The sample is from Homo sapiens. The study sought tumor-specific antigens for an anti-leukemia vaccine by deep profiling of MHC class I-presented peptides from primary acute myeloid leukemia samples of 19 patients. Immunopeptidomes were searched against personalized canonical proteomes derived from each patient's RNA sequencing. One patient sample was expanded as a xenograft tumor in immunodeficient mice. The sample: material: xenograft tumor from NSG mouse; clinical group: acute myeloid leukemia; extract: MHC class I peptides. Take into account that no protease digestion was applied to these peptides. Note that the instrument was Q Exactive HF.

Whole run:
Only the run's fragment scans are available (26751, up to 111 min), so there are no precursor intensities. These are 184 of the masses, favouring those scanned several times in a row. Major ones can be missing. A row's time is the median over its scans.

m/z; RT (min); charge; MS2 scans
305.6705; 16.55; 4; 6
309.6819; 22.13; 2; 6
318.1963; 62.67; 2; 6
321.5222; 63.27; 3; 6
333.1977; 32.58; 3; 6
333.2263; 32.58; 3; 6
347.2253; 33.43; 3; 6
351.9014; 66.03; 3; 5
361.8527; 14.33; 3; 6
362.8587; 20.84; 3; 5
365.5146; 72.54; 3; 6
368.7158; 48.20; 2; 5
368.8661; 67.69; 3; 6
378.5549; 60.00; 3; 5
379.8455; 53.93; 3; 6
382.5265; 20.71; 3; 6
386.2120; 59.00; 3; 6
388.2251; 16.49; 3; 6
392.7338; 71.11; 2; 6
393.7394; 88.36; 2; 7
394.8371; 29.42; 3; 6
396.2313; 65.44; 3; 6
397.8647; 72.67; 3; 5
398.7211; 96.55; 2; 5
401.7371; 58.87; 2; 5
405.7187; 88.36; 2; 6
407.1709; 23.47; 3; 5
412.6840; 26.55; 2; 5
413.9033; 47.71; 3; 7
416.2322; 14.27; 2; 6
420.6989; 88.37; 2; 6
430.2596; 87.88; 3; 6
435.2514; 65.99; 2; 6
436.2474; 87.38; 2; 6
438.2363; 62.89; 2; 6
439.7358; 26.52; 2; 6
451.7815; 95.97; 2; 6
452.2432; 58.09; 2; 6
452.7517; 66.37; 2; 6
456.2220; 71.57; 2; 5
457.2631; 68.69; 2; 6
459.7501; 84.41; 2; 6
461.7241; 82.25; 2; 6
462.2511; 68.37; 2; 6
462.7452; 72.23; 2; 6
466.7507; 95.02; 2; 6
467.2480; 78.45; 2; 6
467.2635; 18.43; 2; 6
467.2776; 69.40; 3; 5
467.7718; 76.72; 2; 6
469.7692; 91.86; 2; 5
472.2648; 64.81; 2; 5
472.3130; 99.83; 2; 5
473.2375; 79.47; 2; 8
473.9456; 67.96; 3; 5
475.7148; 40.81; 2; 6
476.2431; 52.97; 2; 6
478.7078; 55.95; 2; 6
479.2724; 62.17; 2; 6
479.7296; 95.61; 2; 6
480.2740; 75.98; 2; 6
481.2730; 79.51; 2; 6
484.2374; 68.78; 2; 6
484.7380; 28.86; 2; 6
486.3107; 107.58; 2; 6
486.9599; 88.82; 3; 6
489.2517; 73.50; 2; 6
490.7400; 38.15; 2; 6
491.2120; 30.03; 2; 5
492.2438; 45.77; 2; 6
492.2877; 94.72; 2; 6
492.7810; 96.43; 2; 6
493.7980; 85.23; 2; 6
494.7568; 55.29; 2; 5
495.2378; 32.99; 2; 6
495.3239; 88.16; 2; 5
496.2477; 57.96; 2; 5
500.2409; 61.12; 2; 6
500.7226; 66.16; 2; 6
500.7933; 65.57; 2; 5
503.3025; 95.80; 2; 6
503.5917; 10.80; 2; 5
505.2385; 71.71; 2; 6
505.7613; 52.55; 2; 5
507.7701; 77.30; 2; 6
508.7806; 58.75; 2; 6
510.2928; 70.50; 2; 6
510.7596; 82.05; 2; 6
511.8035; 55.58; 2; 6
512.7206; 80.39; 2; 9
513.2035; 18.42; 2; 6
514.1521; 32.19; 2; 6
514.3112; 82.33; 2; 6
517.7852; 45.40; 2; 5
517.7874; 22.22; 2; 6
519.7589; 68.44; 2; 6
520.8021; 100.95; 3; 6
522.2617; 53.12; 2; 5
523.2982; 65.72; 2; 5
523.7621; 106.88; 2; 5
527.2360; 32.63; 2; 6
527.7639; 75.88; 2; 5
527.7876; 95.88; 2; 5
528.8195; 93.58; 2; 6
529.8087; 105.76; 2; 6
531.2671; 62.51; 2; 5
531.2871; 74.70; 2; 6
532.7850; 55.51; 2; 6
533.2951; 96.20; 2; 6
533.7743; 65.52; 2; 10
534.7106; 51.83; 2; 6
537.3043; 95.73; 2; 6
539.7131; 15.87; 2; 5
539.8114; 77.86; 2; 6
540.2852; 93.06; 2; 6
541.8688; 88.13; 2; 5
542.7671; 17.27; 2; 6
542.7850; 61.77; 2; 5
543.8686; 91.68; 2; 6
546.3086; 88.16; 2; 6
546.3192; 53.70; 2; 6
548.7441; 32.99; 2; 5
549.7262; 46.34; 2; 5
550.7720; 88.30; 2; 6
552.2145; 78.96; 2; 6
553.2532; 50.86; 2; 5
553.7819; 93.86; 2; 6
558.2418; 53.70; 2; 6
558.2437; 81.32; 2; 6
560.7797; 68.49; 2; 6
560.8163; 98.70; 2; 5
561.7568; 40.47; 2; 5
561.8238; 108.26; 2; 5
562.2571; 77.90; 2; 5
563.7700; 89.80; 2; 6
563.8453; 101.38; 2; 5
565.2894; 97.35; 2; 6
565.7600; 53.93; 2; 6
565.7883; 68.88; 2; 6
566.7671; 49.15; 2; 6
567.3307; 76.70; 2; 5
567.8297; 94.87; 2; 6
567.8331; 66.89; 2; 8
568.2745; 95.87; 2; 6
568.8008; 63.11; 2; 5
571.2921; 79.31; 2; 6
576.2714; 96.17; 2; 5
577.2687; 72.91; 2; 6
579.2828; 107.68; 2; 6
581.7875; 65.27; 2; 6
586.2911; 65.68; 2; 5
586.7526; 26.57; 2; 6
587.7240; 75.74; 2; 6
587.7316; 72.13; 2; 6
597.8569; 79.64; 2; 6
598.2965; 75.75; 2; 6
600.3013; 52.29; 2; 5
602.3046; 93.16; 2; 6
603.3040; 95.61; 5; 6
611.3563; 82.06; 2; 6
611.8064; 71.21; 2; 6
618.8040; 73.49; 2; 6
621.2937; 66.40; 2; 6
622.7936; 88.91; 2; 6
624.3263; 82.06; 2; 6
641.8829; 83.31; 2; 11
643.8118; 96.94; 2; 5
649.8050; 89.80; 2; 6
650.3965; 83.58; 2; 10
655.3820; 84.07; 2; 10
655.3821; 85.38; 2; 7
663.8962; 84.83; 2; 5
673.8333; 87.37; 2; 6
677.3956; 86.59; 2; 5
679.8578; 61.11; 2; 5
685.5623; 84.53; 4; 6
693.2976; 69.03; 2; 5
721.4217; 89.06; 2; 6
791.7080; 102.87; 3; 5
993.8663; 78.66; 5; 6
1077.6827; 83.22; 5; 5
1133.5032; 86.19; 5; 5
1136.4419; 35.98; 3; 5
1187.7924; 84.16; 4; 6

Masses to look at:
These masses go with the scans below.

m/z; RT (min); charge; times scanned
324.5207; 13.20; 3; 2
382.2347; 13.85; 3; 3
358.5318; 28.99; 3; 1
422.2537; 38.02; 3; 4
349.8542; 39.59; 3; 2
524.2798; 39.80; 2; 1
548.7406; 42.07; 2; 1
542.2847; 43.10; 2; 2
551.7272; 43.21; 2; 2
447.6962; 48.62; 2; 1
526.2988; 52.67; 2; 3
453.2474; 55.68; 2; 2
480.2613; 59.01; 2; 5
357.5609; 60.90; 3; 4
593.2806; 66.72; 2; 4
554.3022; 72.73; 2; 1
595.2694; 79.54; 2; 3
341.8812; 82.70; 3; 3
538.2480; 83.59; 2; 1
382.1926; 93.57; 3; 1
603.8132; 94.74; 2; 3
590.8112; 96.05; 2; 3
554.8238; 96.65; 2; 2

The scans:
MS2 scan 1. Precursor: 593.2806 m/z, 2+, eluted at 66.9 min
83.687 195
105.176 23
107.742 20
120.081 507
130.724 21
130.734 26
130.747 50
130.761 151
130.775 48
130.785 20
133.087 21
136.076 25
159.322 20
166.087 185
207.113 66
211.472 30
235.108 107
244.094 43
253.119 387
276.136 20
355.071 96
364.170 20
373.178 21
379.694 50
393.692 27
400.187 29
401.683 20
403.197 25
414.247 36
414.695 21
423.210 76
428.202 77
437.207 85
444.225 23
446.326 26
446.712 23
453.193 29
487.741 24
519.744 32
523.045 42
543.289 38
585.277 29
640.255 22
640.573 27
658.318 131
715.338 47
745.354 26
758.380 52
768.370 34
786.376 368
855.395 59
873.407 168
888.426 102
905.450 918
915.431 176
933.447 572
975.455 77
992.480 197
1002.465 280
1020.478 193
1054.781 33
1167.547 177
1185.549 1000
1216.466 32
What each peak is: 166.087 is y(1) +F; 253.119 is y(2) +S; 400.187 is y(3) +F; 414.247 is b(3) +REK; 543.289 is b(4) +E; 658.318 is b(5) +D; 715.338 is b(6) +G; 786.376 is b(7) +A; 393.692 is b(7)(2+); 933.447 is b(8) +F; 1020.478 is b(9) +S; 235.108 is y(2)-H2O; 768.370 is b(7)-H2O; 915.431 is b(8)-H2O; 1002.465 is b(9)-H2O; 758.380 is a(7); 905.450 is a(8); 992.480 is a(9); 1185.549 is p; 244.094 is int. DGA; 276.136 is int. GAF; 120.081 is F immonium
Candidate: REKEDGAFSF
ID confidence: 99%

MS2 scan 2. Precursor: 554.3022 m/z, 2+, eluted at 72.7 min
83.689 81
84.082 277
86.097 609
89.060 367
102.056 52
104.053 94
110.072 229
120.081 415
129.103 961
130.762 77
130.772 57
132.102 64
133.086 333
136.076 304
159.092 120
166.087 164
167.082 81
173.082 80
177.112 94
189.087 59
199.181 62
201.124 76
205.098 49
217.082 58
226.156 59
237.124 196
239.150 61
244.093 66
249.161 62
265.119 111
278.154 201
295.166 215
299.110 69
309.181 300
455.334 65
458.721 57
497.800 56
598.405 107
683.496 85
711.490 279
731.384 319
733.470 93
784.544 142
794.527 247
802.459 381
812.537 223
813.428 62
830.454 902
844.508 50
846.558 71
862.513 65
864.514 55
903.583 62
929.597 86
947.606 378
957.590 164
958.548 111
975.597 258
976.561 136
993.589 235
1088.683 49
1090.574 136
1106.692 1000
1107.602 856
What each peak is: 278.154 is y(2) +KM; 864.514 is y(7); 244.093 is b(2) +NE; 731.384 is b(6); 830.454 is b(7) +V; 958.548 is b(8) +K; 813.428 is b(7)-NH3; 802.459 is a(7); 1107.602 is p; 84.082 is K-NH3 immonium; 86.097 is L/I immonium; 102.056 is E immonium; 104.053 is M immonium; 120.081 is F immonium
Candidate: NELRAFVKM
ID confidence: 98%

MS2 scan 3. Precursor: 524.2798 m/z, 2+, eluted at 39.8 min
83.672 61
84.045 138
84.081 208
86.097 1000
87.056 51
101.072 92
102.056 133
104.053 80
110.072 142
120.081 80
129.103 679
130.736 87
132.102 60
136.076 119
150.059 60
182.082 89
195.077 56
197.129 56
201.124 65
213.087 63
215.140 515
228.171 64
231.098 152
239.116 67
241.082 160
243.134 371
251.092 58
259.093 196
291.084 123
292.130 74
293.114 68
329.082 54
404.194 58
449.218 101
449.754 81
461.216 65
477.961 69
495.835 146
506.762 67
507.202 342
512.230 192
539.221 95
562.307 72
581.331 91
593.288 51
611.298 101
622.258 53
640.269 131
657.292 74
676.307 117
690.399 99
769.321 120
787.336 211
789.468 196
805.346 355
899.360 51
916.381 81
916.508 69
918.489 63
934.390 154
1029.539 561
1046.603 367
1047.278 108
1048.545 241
What each peak is: 150.059 is y(1) +M; 449.218 is y(4) +GNK; 562.307 is y(5) +I; 690.399 is y(6) +K; 789.468 is y(7) +V; 259.093 is b(2) +EE; 449.754 is b(8)(2+); 241.082 is b(2)-H2O; 581.331 is b(5)-H2O; 102.056 is a(1); 231.098 is a(2); 84.045 is E-H2O immonium; 84.081 is K-NH3 immonium; 86.097 is L/I immonium; 87.056 is N immonium; 104.053 is M immonium
Candidate: EEVKIGNKM
ID confidence: 99%
Probable co-eluting peptide: IEENTGHTF (2+, m/z 524.24): 243.134 is b(2); 404.194 is y(3); 461.216 is y(4); 676.307 is y(6); 805.346 is y(7); 934.390 is y(8)

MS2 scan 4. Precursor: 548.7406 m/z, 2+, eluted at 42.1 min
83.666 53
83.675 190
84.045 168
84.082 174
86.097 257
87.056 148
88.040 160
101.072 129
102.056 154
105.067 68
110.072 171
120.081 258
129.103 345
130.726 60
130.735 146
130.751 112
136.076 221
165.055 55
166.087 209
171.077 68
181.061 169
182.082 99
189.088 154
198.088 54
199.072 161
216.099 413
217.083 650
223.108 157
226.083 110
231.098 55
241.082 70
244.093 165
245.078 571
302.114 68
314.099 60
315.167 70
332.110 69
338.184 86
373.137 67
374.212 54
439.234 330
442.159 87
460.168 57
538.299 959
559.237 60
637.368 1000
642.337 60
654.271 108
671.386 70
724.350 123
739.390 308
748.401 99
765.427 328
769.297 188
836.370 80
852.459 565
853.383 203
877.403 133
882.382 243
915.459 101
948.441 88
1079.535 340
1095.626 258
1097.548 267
What each peak is: 166.087 is y(1) +F; 223.108 is y(2) +G; 724.350 is y(6); 853.383 is y(7) +E; 244.093 is b(2) +NE; 373.137 is b(3) +E; 836.370 is y(7)-NH3; 226.083 is b(2)-H2O; 87.056 is a(1); 216.099 is a(2); 84.045 is E-H2O immonium; 84.082 is K-NH3 immonium; 101.072 is Q immonium; 102.056 is E immonium; 120.081 is F immonium
Candidate: NEEKMQNGF
ID confidence: 98%
Probable co-eluting peptide: DESQVVTRY (2+, m/z 548.77): 182.082 is y(1); 245.078 is b(2); 332.110 is b(3); 338.184 is y(2); 439.234 is y(3); 460.168 is b(4); 538.299 is y(4); 559.237 is b(5); 637.368 is y(5); 765.427 is y(6); 852.459 is y(7); 915.459 is b(8)

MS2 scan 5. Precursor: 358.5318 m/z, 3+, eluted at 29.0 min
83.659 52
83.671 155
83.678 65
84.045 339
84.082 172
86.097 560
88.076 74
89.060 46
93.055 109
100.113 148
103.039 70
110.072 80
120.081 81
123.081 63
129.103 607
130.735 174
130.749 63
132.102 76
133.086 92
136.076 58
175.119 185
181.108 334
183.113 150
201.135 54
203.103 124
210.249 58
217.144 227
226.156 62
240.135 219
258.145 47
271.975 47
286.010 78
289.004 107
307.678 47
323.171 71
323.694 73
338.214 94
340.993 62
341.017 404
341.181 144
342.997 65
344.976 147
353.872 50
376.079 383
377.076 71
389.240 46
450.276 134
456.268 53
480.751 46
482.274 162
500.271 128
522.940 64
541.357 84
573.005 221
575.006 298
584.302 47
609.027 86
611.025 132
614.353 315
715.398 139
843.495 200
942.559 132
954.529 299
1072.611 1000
What each peak is: 132.102 is y(1) +L; 389.240 is y(3) +EK; 614.353 is y(5) +PQ; 307.678 is y(5)(2+); 715.398 is y(6) +T; 843.495 is y(7) +K; 500.271 is y(4)-NH3; 954.529 is y(8)-H2O; 341.181 is b(3)-H2O; 203.103 is a(2); 84.045 is E-H2O immonium; 84.082 is K-NH3 immonium; 86.097 is L/I immonium
Candidate: TEKTPQEKL
ID confidence: 99%

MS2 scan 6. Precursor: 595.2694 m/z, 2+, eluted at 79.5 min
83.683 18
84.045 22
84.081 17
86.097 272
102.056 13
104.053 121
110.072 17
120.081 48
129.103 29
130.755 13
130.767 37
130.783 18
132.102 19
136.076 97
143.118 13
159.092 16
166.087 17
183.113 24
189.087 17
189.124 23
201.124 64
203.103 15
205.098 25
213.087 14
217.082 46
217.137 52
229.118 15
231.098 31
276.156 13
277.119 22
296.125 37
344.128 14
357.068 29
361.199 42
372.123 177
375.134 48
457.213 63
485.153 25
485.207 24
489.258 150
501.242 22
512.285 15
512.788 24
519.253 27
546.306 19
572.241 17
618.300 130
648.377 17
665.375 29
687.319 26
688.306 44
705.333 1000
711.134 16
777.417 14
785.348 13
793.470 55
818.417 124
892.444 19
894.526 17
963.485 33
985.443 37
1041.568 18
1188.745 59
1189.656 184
What each peak is: 205.098 is y(1) +W; 361.199 is y(2) +R; 489.258 is y(3) +Q; 618.300 is y(4) +E; 705.333 is y(5) +S; 818.417 is y(6) +I; 372.123 is b(3) +(-17.03)-QEM; 485.207 is b(4) +I; 572.241 is b(5) +S; 985.443 is b(8) +EQR; 687.319 is y(5)-H2O; 688.306 is y(5)-NH3; 84.045 is a(1); 213.087 is a(2); 344.128 is a(3); 457.213 is a(4); 183.113 is int. IS-H2O; 189.087 is int. SE-CO; 201.124 is int. IS; 217.082 is int. SE; 501.242 is int. SEQR; 86.097 is L/I immonium; 102.056 is E immonium; 104.053 is M immonium; 159.092 is W immonium
Candidate: (-17.03)-QEMISEQRW
ID confidence: 99%

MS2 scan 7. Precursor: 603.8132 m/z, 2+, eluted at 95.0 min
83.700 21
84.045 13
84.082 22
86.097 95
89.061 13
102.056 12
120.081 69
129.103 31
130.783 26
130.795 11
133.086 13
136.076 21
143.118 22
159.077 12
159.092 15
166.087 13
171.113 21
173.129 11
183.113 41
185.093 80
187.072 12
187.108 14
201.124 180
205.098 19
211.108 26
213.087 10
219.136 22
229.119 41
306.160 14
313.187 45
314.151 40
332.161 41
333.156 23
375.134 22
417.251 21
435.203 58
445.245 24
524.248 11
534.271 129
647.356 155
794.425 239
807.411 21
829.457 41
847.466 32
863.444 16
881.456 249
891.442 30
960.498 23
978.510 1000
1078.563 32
What each peak is: 306.160 is y(2) +RM; 435.203 is y(3) +E; 534.271 is y(4) +V; 647.356 is y(5) +L; 794.425 is y(6) +F; 881.456 is y(7) +S; 978.510 is y(8) +P; 229.119 is b(2) +EV; 863.444 is y(7)-H2O; 960.498 is y(8)-H2O; 211.108 is b(2)-H2O; 102.056 is a(1); 201.124 is a(2); 185.093 is int. PS; 314.151 is int. PSF-H2O; 332.161 is int. PSF; 445.245 is int. PSFL; 84.045 is E-H2O immonium; 86.097 is L/I immonium; 120.081 is F immonium
Candidate: EVPSFLVERM
ID confidence: 99%

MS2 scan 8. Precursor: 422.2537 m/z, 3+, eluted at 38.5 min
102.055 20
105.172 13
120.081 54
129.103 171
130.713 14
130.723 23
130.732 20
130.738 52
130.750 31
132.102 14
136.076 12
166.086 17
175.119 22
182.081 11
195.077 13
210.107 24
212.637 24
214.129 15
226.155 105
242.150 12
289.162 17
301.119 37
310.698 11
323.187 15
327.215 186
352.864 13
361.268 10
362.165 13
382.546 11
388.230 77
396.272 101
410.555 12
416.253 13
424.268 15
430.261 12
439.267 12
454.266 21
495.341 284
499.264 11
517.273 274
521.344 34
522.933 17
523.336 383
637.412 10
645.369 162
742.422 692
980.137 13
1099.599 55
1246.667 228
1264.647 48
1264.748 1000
What each peak is: 175.119 is y(1) +R; 289.162 is y(2) +N; 388.230 is y(3) +V; 517.273 is y(4) +E; 645.369 is y(5) +K; 323.187 is y(5)(2+); 742.422 is y(6) +P; 214.129 is b(2) +GR; 327.215 is b(3) +L; 424.268 is b(4) +P; 212.637 is b(4)(2+); 523.336 is b(5) +V; 310.698 is b(6)(2+) +P; 439.267 is b(8)(2+) +KE; 499.264 is y(4)-H2O; 430.261 is b(8)-H2O(2+); 396.272 is a(4); 495.341 is a(5); 416.253 is p-H2O(3+); 1264.748 is p; 226.155 is int. PK; 454.266 is int. VPKE; 102.055 is E immonium
Candidate: GRLPVPKEVNR
ID confidence: 99%

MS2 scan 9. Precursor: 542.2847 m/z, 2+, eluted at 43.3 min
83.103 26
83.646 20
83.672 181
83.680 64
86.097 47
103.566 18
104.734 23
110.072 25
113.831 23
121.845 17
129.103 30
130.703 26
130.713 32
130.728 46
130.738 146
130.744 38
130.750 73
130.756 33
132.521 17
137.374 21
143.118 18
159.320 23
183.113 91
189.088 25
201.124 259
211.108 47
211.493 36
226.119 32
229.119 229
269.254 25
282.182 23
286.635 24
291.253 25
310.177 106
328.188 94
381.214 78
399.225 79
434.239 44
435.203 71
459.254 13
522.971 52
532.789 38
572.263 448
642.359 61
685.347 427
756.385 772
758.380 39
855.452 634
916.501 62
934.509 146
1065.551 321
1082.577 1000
What each peak is: 435.203 is y(3) +REM; 572.263 is y(4) +H; 286.635 is y(4)(2+); 685.347 is y(5) +I; 756.385 is y(6) +A; 855.452 is y(7) +V; 229.119 is b(2) +EV; 328.188 is b(3) +V; 399.225 is b(4) +A; 934.509 is b(8); 211.108 is b(2)-H2O; 310.177 is b(3)-H2O; 381.214 is b(4)-H2O; 916.501 is b(8)-H2O; 201.124 is a(2); 86.097 is L/I immonium; 110.072 is H immonium
Candidate: EVVAIHREM
ID confidence: 99%

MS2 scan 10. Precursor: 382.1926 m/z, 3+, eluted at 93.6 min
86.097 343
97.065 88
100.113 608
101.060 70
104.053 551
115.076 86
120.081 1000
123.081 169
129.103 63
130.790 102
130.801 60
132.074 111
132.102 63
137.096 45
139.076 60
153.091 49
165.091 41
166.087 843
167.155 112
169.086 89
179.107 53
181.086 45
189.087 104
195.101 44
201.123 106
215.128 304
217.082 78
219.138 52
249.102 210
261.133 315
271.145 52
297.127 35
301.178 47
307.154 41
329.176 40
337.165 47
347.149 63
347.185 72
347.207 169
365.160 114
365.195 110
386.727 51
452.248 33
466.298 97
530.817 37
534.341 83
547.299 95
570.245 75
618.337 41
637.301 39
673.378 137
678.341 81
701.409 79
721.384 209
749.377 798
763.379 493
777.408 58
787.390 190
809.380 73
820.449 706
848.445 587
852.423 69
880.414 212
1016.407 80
What each peak is: 166.087 is y(1) +F; 297.127 is y(2) +M; 547.299 is b(4); 678.341 is b(5) +M; 749.377 is b(6) +A; 848.445 is b(7) +V; 721.384 is a(6); 820.449 is a(7); 104.053 is M immonium; 120.081 is F immonium
Candidate: KRFDMAVMF
ID confidence: 99%

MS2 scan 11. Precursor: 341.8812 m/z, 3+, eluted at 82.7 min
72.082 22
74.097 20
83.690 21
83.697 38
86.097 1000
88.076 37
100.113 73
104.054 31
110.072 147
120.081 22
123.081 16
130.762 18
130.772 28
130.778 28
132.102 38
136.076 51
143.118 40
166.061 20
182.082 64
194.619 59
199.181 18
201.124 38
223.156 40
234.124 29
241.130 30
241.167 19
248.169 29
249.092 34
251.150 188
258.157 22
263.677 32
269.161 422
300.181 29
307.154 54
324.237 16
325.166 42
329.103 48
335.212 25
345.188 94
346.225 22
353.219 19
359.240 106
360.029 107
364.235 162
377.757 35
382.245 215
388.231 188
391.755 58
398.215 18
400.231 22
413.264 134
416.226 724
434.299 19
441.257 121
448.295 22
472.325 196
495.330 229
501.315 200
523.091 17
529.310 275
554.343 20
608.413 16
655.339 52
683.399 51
What each peak is: 132.102 is y(1) +L; 269.161 is y(2) +H; 382.245 is y(3) +L; 495.330 is y(4) +I; 248.169 is y(4)(2+); 608.413 is y(5) +I; 258.157 is b(2) +TR; 345.188 is b(3) +S; 416.226 is b(4) +A; 529.310 is b(5) +I; 251.150 is y(2)-H2O; 364.235 is y(3)-H2O; 241.130 is b(2)-NH3; 398.215 is b(4)-H2O; 388.231 is a(4); 501.315 is a(5); 86.097 is L/I immonium; 110.072 is H immonium
Candidate: TRSAIILHL
ID confidence: 99%

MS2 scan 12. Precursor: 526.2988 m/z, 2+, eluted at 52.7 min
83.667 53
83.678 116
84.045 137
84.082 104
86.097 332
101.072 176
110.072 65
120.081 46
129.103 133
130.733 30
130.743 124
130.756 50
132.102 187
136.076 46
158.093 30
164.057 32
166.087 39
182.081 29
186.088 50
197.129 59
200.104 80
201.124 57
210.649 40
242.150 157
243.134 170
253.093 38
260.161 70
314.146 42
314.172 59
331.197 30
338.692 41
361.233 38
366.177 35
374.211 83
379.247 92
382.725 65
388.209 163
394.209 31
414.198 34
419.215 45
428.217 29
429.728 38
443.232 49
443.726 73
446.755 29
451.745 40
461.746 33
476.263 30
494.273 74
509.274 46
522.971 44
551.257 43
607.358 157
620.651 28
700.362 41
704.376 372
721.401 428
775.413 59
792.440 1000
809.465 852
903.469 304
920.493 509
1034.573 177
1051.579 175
What each peak is: 132.102 is y(1) +L; 260.161 is y(2) +Q; 331.197 is y(3) +A; 379.247 is b(3) +KLH; 494.273 is b(4) +D; 607.358 is b(5) +I; 721.401 is b(6) +N; 792.440 is b(7) +A; 920.493 is b(8) +Q; 242.150 is y(2)-H2O; 243.134 is y(2)-NH3; 314.172 is y(3)-NH3; 428.217 is y(4)-NH3; 361.233 is b(3)-H2O; 476.263 is b(4)-H2O; 704.376 is b(6)-NH3; 775.413 is b(7)-NH3; 388.209 is b(7)-NH3(2+); 903.469 is b(8)-NH3; 451.745 is b(8)-H2O(2+); 158.093 is int. NA-CO; 186.088 is int. NA; 200.104 is int. AQ; 253.093 is int. HD; 314.146 is int. NAQ; 366.177 is int. LHD; 414.198 is int. DINA; 84.045 is Q-NH3 immonium; 84.082 is K-NH3 immonium; 86.097 is L/I immonium; 101.072 is Q immonium; 110.072 is H immonium
Candidate: KLHDINAQL
ID confidence: 99%

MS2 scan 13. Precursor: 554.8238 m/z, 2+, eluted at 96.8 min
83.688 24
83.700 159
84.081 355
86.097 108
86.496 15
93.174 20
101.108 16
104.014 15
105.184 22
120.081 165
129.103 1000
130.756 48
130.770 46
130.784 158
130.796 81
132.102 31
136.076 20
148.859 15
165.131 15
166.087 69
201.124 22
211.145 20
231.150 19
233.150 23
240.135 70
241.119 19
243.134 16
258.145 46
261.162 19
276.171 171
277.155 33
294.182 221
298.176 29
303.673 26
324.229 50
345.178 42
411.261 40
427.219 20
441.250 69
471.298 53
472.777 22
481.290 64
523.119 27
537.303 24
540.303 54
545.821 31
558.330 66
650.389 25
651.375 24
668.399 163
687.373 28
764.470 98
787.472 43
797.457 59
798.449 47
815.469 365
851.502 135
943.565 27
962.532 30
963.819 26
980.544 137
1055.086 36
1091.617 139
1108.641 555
What each peak is: 166.087 is y(1) +F; 294.182 is y(2) +K; 441.250 is y(3) +F; 764.470 is y(6) +PLL; 851.502 is y(7) +S; 980.544 is y(8) +E; 258.145 is b(2) +KE; 345.178 is b(3) +S; 668.399 is b(6) +PLL; 815.469 is b(7) +F; 943.565 is b(8) +K; 276.171 is y(2)-H2O; 277.155 is y(2)-NH3; 962.532 is y(8)-H2O; 240.135 is b(2)-H2O; 241.119 is b(2)-NH3; 537.303 is b(5)-H2O; 650.389 is b(6)-H2O; 651.375 is b(6)-NH3; 797.457 is b(7)-H2O; 798.449 is b(7)-NH3; 101.108 is a(1); 787.472 is a(7); 545.821 is p-H2O(2+); 1108.641 is p; 298.176 is int. SPL; 324.229 is int. PLL; 411.261 is int. SPLL; 427.219 is int. ESPL; 471.298 is int. PLLF; 84.081 is K-NH3 immonium; 86.097 is L/I immonium; 120.081 is F immonium
Candidate: KESPLLFKF
ID confidence: 99%

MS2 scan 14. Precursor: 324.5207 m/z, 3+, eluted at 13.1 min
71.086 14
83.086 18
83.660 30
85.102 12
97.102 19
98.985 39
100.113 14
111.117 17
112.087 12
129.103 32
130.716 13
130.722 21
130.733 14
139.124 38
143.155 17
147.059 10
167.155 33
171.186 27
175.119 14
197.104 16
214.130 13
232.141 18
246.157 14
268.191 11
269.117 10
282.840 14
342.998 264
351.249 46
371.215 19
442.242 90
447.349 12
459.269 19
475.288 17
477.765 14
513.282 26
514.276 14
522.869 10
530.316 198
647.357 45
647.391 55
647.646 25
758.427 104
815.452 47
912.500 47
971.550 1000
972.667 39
What each peak is: 175.119 is y(1) +R; 232.141 is y(2) +G; 530.316 is y(5) +AAR; 758.427 is y(7) +LD; 214.130 is b(2) +GR; 442.242 is b(4) +LD; 513.282 is b(5) +A; 371.215 is y(3)-NH3; 197.104 is b(2)-NH3; 971.550 is p; 112.087 is R-NH3 immonium
Candidate: GRLDAARGR
ID confidence: 99%

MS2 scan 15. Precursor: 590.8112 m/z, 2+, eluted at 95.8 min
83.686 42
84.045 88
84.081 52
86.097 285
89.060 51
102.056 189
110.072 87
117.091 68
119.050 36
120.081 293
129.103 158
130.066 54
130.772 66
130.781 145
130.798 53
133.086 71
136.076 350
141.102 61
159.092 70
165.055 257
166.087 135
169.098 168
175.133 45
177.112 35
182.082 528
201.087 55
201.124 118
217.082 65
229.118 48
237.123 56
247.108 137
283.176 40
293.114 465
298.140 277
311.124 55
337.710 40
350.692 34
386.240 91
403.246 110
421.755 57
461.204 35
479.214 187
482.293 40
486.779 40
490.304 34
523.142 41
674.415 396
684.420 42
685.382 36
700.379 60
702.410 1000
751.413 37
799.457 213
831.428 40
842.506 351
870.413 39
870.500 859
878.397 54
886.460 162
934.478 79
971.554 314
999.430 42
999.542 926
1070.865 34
What each peak is: 182.082 is y(1) +Y; 311.124 is y(2) +E; 479.214 is y(4) +PA; 934.478 is y(7) +RWL; 403.246 is b(3) +FVR; 702.410 is b(5) +WL; 799.457 is b(6) +P; 870.500 is b(7) +A; 999.542 is b(8) +E; 293.114 is y(2)-H2O; 461.204 is y(4)-H2O; 685.382 is b(5)-NH3; 674.415 is a(5); 842.506 is a(7); 971.554 is a(8); 141.102 is int. PA-CO; 169.098 is int. PA; 201.087 is int. AE; 298.140 is int. PAE; 84.045 is E-H2O immonium; 86.097 is L/I immonium; 102.056 is E immonium; 120.081 is F immonium; 136.076 is Y immonium; 159.092 is W immonium
Candidate: FVRWLPAEY
ID confidence: 99%

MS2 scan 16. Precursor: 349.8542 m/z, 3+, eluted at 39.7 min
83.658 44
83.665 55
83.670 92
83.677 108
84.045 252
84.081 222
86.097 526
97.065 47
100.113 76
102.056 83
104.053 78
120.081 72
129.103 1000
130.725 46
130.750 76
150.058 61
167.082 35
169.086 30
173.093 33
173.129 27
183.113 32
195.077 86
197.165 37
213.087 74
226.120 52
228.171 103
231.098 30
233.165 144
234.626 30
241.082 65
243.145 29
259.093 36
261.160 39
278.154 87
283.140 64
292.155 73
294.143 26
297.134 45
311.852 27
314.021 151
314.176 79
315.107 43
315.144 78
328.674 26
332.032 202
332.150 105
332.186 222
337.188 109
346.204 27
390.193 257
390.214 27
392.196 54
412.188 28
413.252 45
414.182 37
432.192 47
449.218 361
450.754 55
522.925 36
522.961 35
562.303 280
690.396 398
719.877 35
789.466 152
Same neutral mass as scan 3, at another charge and at about the same time. Shared peaks include scan 3's b(2), y(1), y(4), y(5), y(6) and y(7).
What each peak is: 150.058 is y(1) +M; 278.154 is y(2) +K; 392.196 is y(3) +N; 449.218 is y(4) +G; 562.303 is y(5) +I; 690.396 is y(6) +K; 789.466 is y(7) +V; 259.093 is b(2) +EE; 432.192 is y(4)-NH3; 337.188 is y(6)-NH3(2+); 450.754 is y(8)-H2O(2+); 241.082 is b(2)-H2O; 234.626 is b(4)-H2O(2+); 102.056 is a(1); 231.098 is a(2); 413.252 is int. KIGN; 84.045 is E-H2O immonium; 84.081 is K-NH3 immonium; 86.097 is L/I immonium; 104.053 is M immonium
Candidate: EEVKIGNKM
ID confidence: 99%

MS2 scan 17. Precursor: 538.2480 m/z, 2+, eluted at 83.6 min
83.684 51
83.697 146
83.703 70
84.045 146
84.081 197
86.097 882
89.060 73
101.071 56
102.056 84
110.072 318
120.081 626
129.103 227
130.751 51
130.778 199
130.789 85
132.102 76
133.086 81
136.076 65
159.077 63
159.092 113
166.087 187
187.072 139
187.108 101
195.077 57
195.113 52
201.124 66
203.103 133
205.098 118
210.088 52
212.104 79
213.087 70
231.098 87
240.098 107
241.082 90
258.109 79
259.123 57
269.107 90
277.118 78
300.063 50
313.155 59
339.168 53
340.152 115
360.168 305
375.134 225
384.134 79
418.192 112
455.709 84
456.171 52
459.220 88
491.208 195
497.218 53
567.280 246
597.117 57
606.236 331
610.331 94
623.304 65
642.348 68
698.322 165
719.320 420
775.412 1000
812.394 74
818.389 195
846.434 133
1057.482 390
What each peak is: 166.087 is y(1) +F; 360.168 is y(3) +HG; 491.208 is y(4) +M; 606.236 is y(5) +D; 719.320 is y(6) +L; 818.389 is y(7) +V; 258.109 is b(2) +QE; 455.709 is b(8)(2+); 205.098 is y(2)-H2O; 240.098 is b(2)-H2O; 241.082 is b(2)-NH3; 339.168 is b(3)-H2O; 340.152 is b(3)-NH3; 567.280 is b(5)-H2O; 698.322 is b(6)-H2O; 418.192 is b(7)-H2O(2+); 101.071 is a(1); 269.107 is int. MH; 384.134 is int. DMH; 497.218 is int. LDMH; 84.045 is E-H2O immonium; 86.097 is L/I immonium; 102.056 is E immonium; 110.072 is H immonium; 120.081 is F immonium
Candidate: QEVLDMHGF
ID confidence: 99%

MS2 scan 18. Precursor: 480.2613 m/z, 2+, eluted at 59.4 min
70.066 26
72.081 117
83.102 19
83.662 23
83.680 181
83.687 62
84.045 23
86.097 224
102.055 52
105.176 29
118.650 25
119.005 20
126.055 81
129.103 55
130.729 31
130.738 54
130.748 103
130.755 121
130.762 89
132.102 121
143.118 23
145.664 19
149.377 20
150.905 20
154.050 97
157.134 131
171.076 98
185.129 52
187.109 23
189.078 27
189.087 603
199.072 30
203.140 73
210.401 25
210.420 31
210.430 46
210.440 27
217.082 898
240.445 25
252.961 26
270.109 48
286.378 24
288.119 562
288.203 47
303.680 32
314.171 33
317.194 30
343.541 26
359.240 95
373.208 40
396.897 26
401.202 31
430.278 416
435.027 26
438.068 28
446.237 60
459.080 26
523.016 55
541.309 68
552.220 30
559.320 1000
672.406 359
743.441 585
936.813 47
What each peak is: 132.102 is y(1) +I; 288.203 is y(2) +R; 359.240 is y(3) +A; 430.278 is y(4) +A; 559.320 is y(5) +E; 672.406 is y(6) +L; 743.441 is y(7) +A; 217.082 is b(2) +SE; 288.119 is b(3) +A; 401.202 is b(4) +L; 541.309 is y(5)-H2O; 199.072 is b(2)-H2O; 270.109 is b(3)-H2O; 189.087 is a(2); 373.208 is a(4); 157.134 is int. AL-CO; 185.129 is int. AL; 314.171 is int. EAL; 84.045 is E-H2O immonium; 86.097 is L/I immonium; 102.055 is E immonium
Candidate: SEALEAARI
ID confidence: 99%

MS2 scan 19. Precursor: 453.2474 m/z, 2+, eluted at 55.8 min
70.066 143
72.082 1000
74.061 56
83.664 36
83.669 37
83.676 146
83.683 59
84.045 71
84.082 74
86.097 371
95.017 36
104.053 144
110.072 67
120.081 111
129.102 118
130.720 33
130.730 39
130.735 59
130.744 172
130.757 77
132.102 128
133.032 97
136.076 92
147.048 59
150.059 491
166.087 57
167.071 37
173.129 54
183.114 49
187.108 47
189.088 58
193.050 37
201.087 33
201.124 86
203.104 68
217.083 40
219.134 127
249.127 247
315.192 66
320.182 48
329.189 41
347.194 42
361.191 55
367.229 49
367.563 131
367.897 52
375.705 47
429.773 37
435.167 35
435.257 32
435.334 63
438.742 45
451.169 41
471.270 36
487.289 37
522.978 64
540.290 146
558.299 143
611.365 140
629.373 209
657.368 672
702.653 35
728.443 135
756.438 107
What each peak is: 150.059 is y(1) +M; 249.127 is y(2) +V; 471.270 is b(5); 558.299 is b(6) +S; 657.368 is b(7) +V; 329.189 is b(7)(2+); 756.438 is b(8) +V; 540.290 is b(6)-H2O; 320.182 is b(7)-H2O(2+); 629.373 is a(7); 728.443 is a(8); 187.108 is int. VS; 72.082 is V immonium; 74.061 is T immonium; 104.053 is M immonium
Candidate: GRTGVSVVM
ID confidence: 95%

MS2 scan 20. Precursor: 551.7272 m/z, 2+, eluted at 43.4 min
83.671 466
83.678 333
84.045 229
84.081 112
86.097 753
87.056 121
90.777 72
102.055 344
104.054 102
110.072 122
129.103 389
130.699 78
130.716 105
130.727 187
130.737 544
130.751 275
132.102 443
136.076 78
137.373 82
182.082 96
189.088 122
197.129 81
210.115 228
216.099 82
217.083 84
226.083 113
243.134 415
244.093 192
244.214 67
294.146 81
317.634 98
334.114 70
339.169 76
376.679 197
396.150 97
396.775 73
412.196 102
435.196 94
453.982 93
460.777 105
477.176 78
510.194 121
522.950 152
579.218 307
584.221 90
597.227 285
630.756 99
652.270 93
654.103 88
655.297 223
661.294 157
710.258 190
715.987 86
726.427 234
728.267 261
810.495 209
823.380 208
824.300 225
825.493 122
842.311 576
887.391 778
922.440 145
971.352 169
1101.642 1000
What each peak is: 132.102 is y(1) +L; 396.150 is b(3) +EEH; 510.194 is b(4) +N; 597.227 is b(5) +S; 728.267 is b(6) +M; 842.311 is b(7) +N; 971.352 is b(8) +E; 243.134 is y(2)-H2O; 579.218 is b(5)-H2O; 710.258 is b(6)-H2O; 824.300 is b(7)-H2O; 477.176 is b(8)-H2O(2+); 102.055 is a(1); 84.045 is E-H2O immonium; 86.097 is L/I immonium; 87.056 is N immonium; 104.054 is M immonium; 110.072 is H immonium
Candidate: EEHNSMNEL
ID confidence: 99%

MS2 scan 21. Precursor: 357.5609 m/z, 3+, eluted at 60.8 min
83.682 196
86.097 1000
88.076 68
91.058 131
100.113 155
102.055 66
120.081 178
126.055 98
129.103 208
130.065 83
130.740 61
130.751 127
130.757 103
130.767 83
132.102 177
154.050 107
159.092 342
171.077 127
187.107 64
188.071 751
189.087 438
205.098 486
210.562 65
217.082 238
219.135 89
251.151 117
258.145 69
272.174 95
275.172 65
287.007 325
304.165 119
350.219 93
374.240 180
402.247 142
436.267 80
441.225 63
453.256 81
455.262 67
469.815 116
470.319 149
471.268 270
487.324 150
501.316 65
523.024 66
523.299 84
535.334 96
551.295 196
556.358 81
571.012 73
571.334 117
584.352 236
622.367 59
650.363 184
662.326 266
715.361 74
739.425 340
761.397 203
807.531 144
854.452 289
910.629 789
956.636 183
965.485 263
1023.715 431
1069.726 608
What each peak is: 275.172 is y(2) +QK; 374.240 is y(3) +V; 487.324 is y(4) +L; 471.268 is b(4); 584.352 is b(5) +L; 129.103 is y(1)-H2O; 258.145 is y(2)-NH3; 469.815 is y(8)-H2O(2+); 453.256 is b(4)-H2O; 556.358 is a(5); 86.097 is L/I immonium
Candidate: NRLSLLVQK
ID confidence: 98%

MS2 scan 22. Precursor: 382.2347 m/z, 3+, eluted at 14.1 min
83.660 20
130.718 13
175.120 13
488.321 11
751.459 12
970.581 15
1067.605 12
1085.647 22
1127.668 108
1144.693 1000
What each peak is: 175.120 is y(1) +R; 488.321 is y(4) +ITV; 970.581 is b(8); 1144.693 is p
Candidate: RRSKEITVR
ID confidence: 90%

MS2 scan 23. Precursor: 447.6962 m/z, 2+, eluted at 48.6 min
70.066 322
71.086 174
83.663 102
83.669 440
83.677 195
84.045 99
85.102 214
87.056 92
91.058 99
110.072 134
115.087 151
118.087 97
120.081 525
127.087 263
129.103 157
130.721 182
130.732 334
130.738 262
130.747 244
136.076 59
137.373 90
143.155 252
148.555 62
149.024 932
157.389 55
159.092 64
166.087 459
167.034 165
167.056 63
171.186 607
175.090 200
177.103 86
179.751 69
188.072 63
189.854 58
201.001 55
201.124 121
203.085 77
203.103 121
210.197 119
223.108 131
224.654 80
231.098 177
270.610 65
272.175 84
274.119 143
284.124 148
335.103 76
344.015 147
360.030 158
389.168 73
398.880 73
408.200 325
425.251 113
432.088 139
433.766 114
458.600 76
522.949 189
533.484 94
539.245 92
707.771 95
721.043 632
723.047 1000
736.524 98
What each peak is: 166.087 is y(1) +F; 223.108 is y(2) +G; 231.098 is b(2) +TE; 389.168 is b(4) +GT; 539.245 is b(6)-H2O; 203.103 is a(2); 70.066 is P immonium; 84.045 is E-H2O immonium; 120.081 is F immonium
Candidate: TEGTPADGF
ID confidence: 98%

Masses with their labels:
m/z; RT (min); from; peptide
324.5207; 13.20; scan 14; GRLDAARGR
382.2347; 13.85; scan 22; RRSKEITVR
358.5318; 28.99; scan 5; TEKTPQEKL
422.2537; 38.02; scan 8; GRLPVPKEVNR
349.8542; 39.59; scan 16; EEVKIGNKM
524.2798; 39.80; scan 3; EEVKIGNKM
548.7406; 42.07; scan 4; NEEKMQNGF
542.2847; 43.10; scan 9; EVVAIHREM
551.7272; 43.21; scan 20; EEHNSMNEL
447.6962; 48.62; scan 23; TEGTPADGF
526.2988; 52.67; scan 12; KLHDINAQL
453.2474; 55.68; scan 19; GRTGVSVVM
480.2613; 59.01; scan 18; SEALEAARI
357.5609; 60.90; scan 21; NRLSLLVQK
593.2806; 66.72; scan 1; REKEDGAFSF
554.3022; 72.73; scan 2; NELRAFVKM
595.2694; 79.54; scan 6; (-17.03)-QEMISEQRW
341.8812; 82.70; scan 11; TRSAIILHL
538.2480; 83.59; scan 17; QEVLDMHGF
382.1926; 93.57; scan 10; KRFDMAVMF
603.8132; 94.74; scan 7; EVPSFLVERM
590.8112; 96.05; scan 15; FVRWLPAEY
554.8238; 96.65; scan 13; KESPLLFKF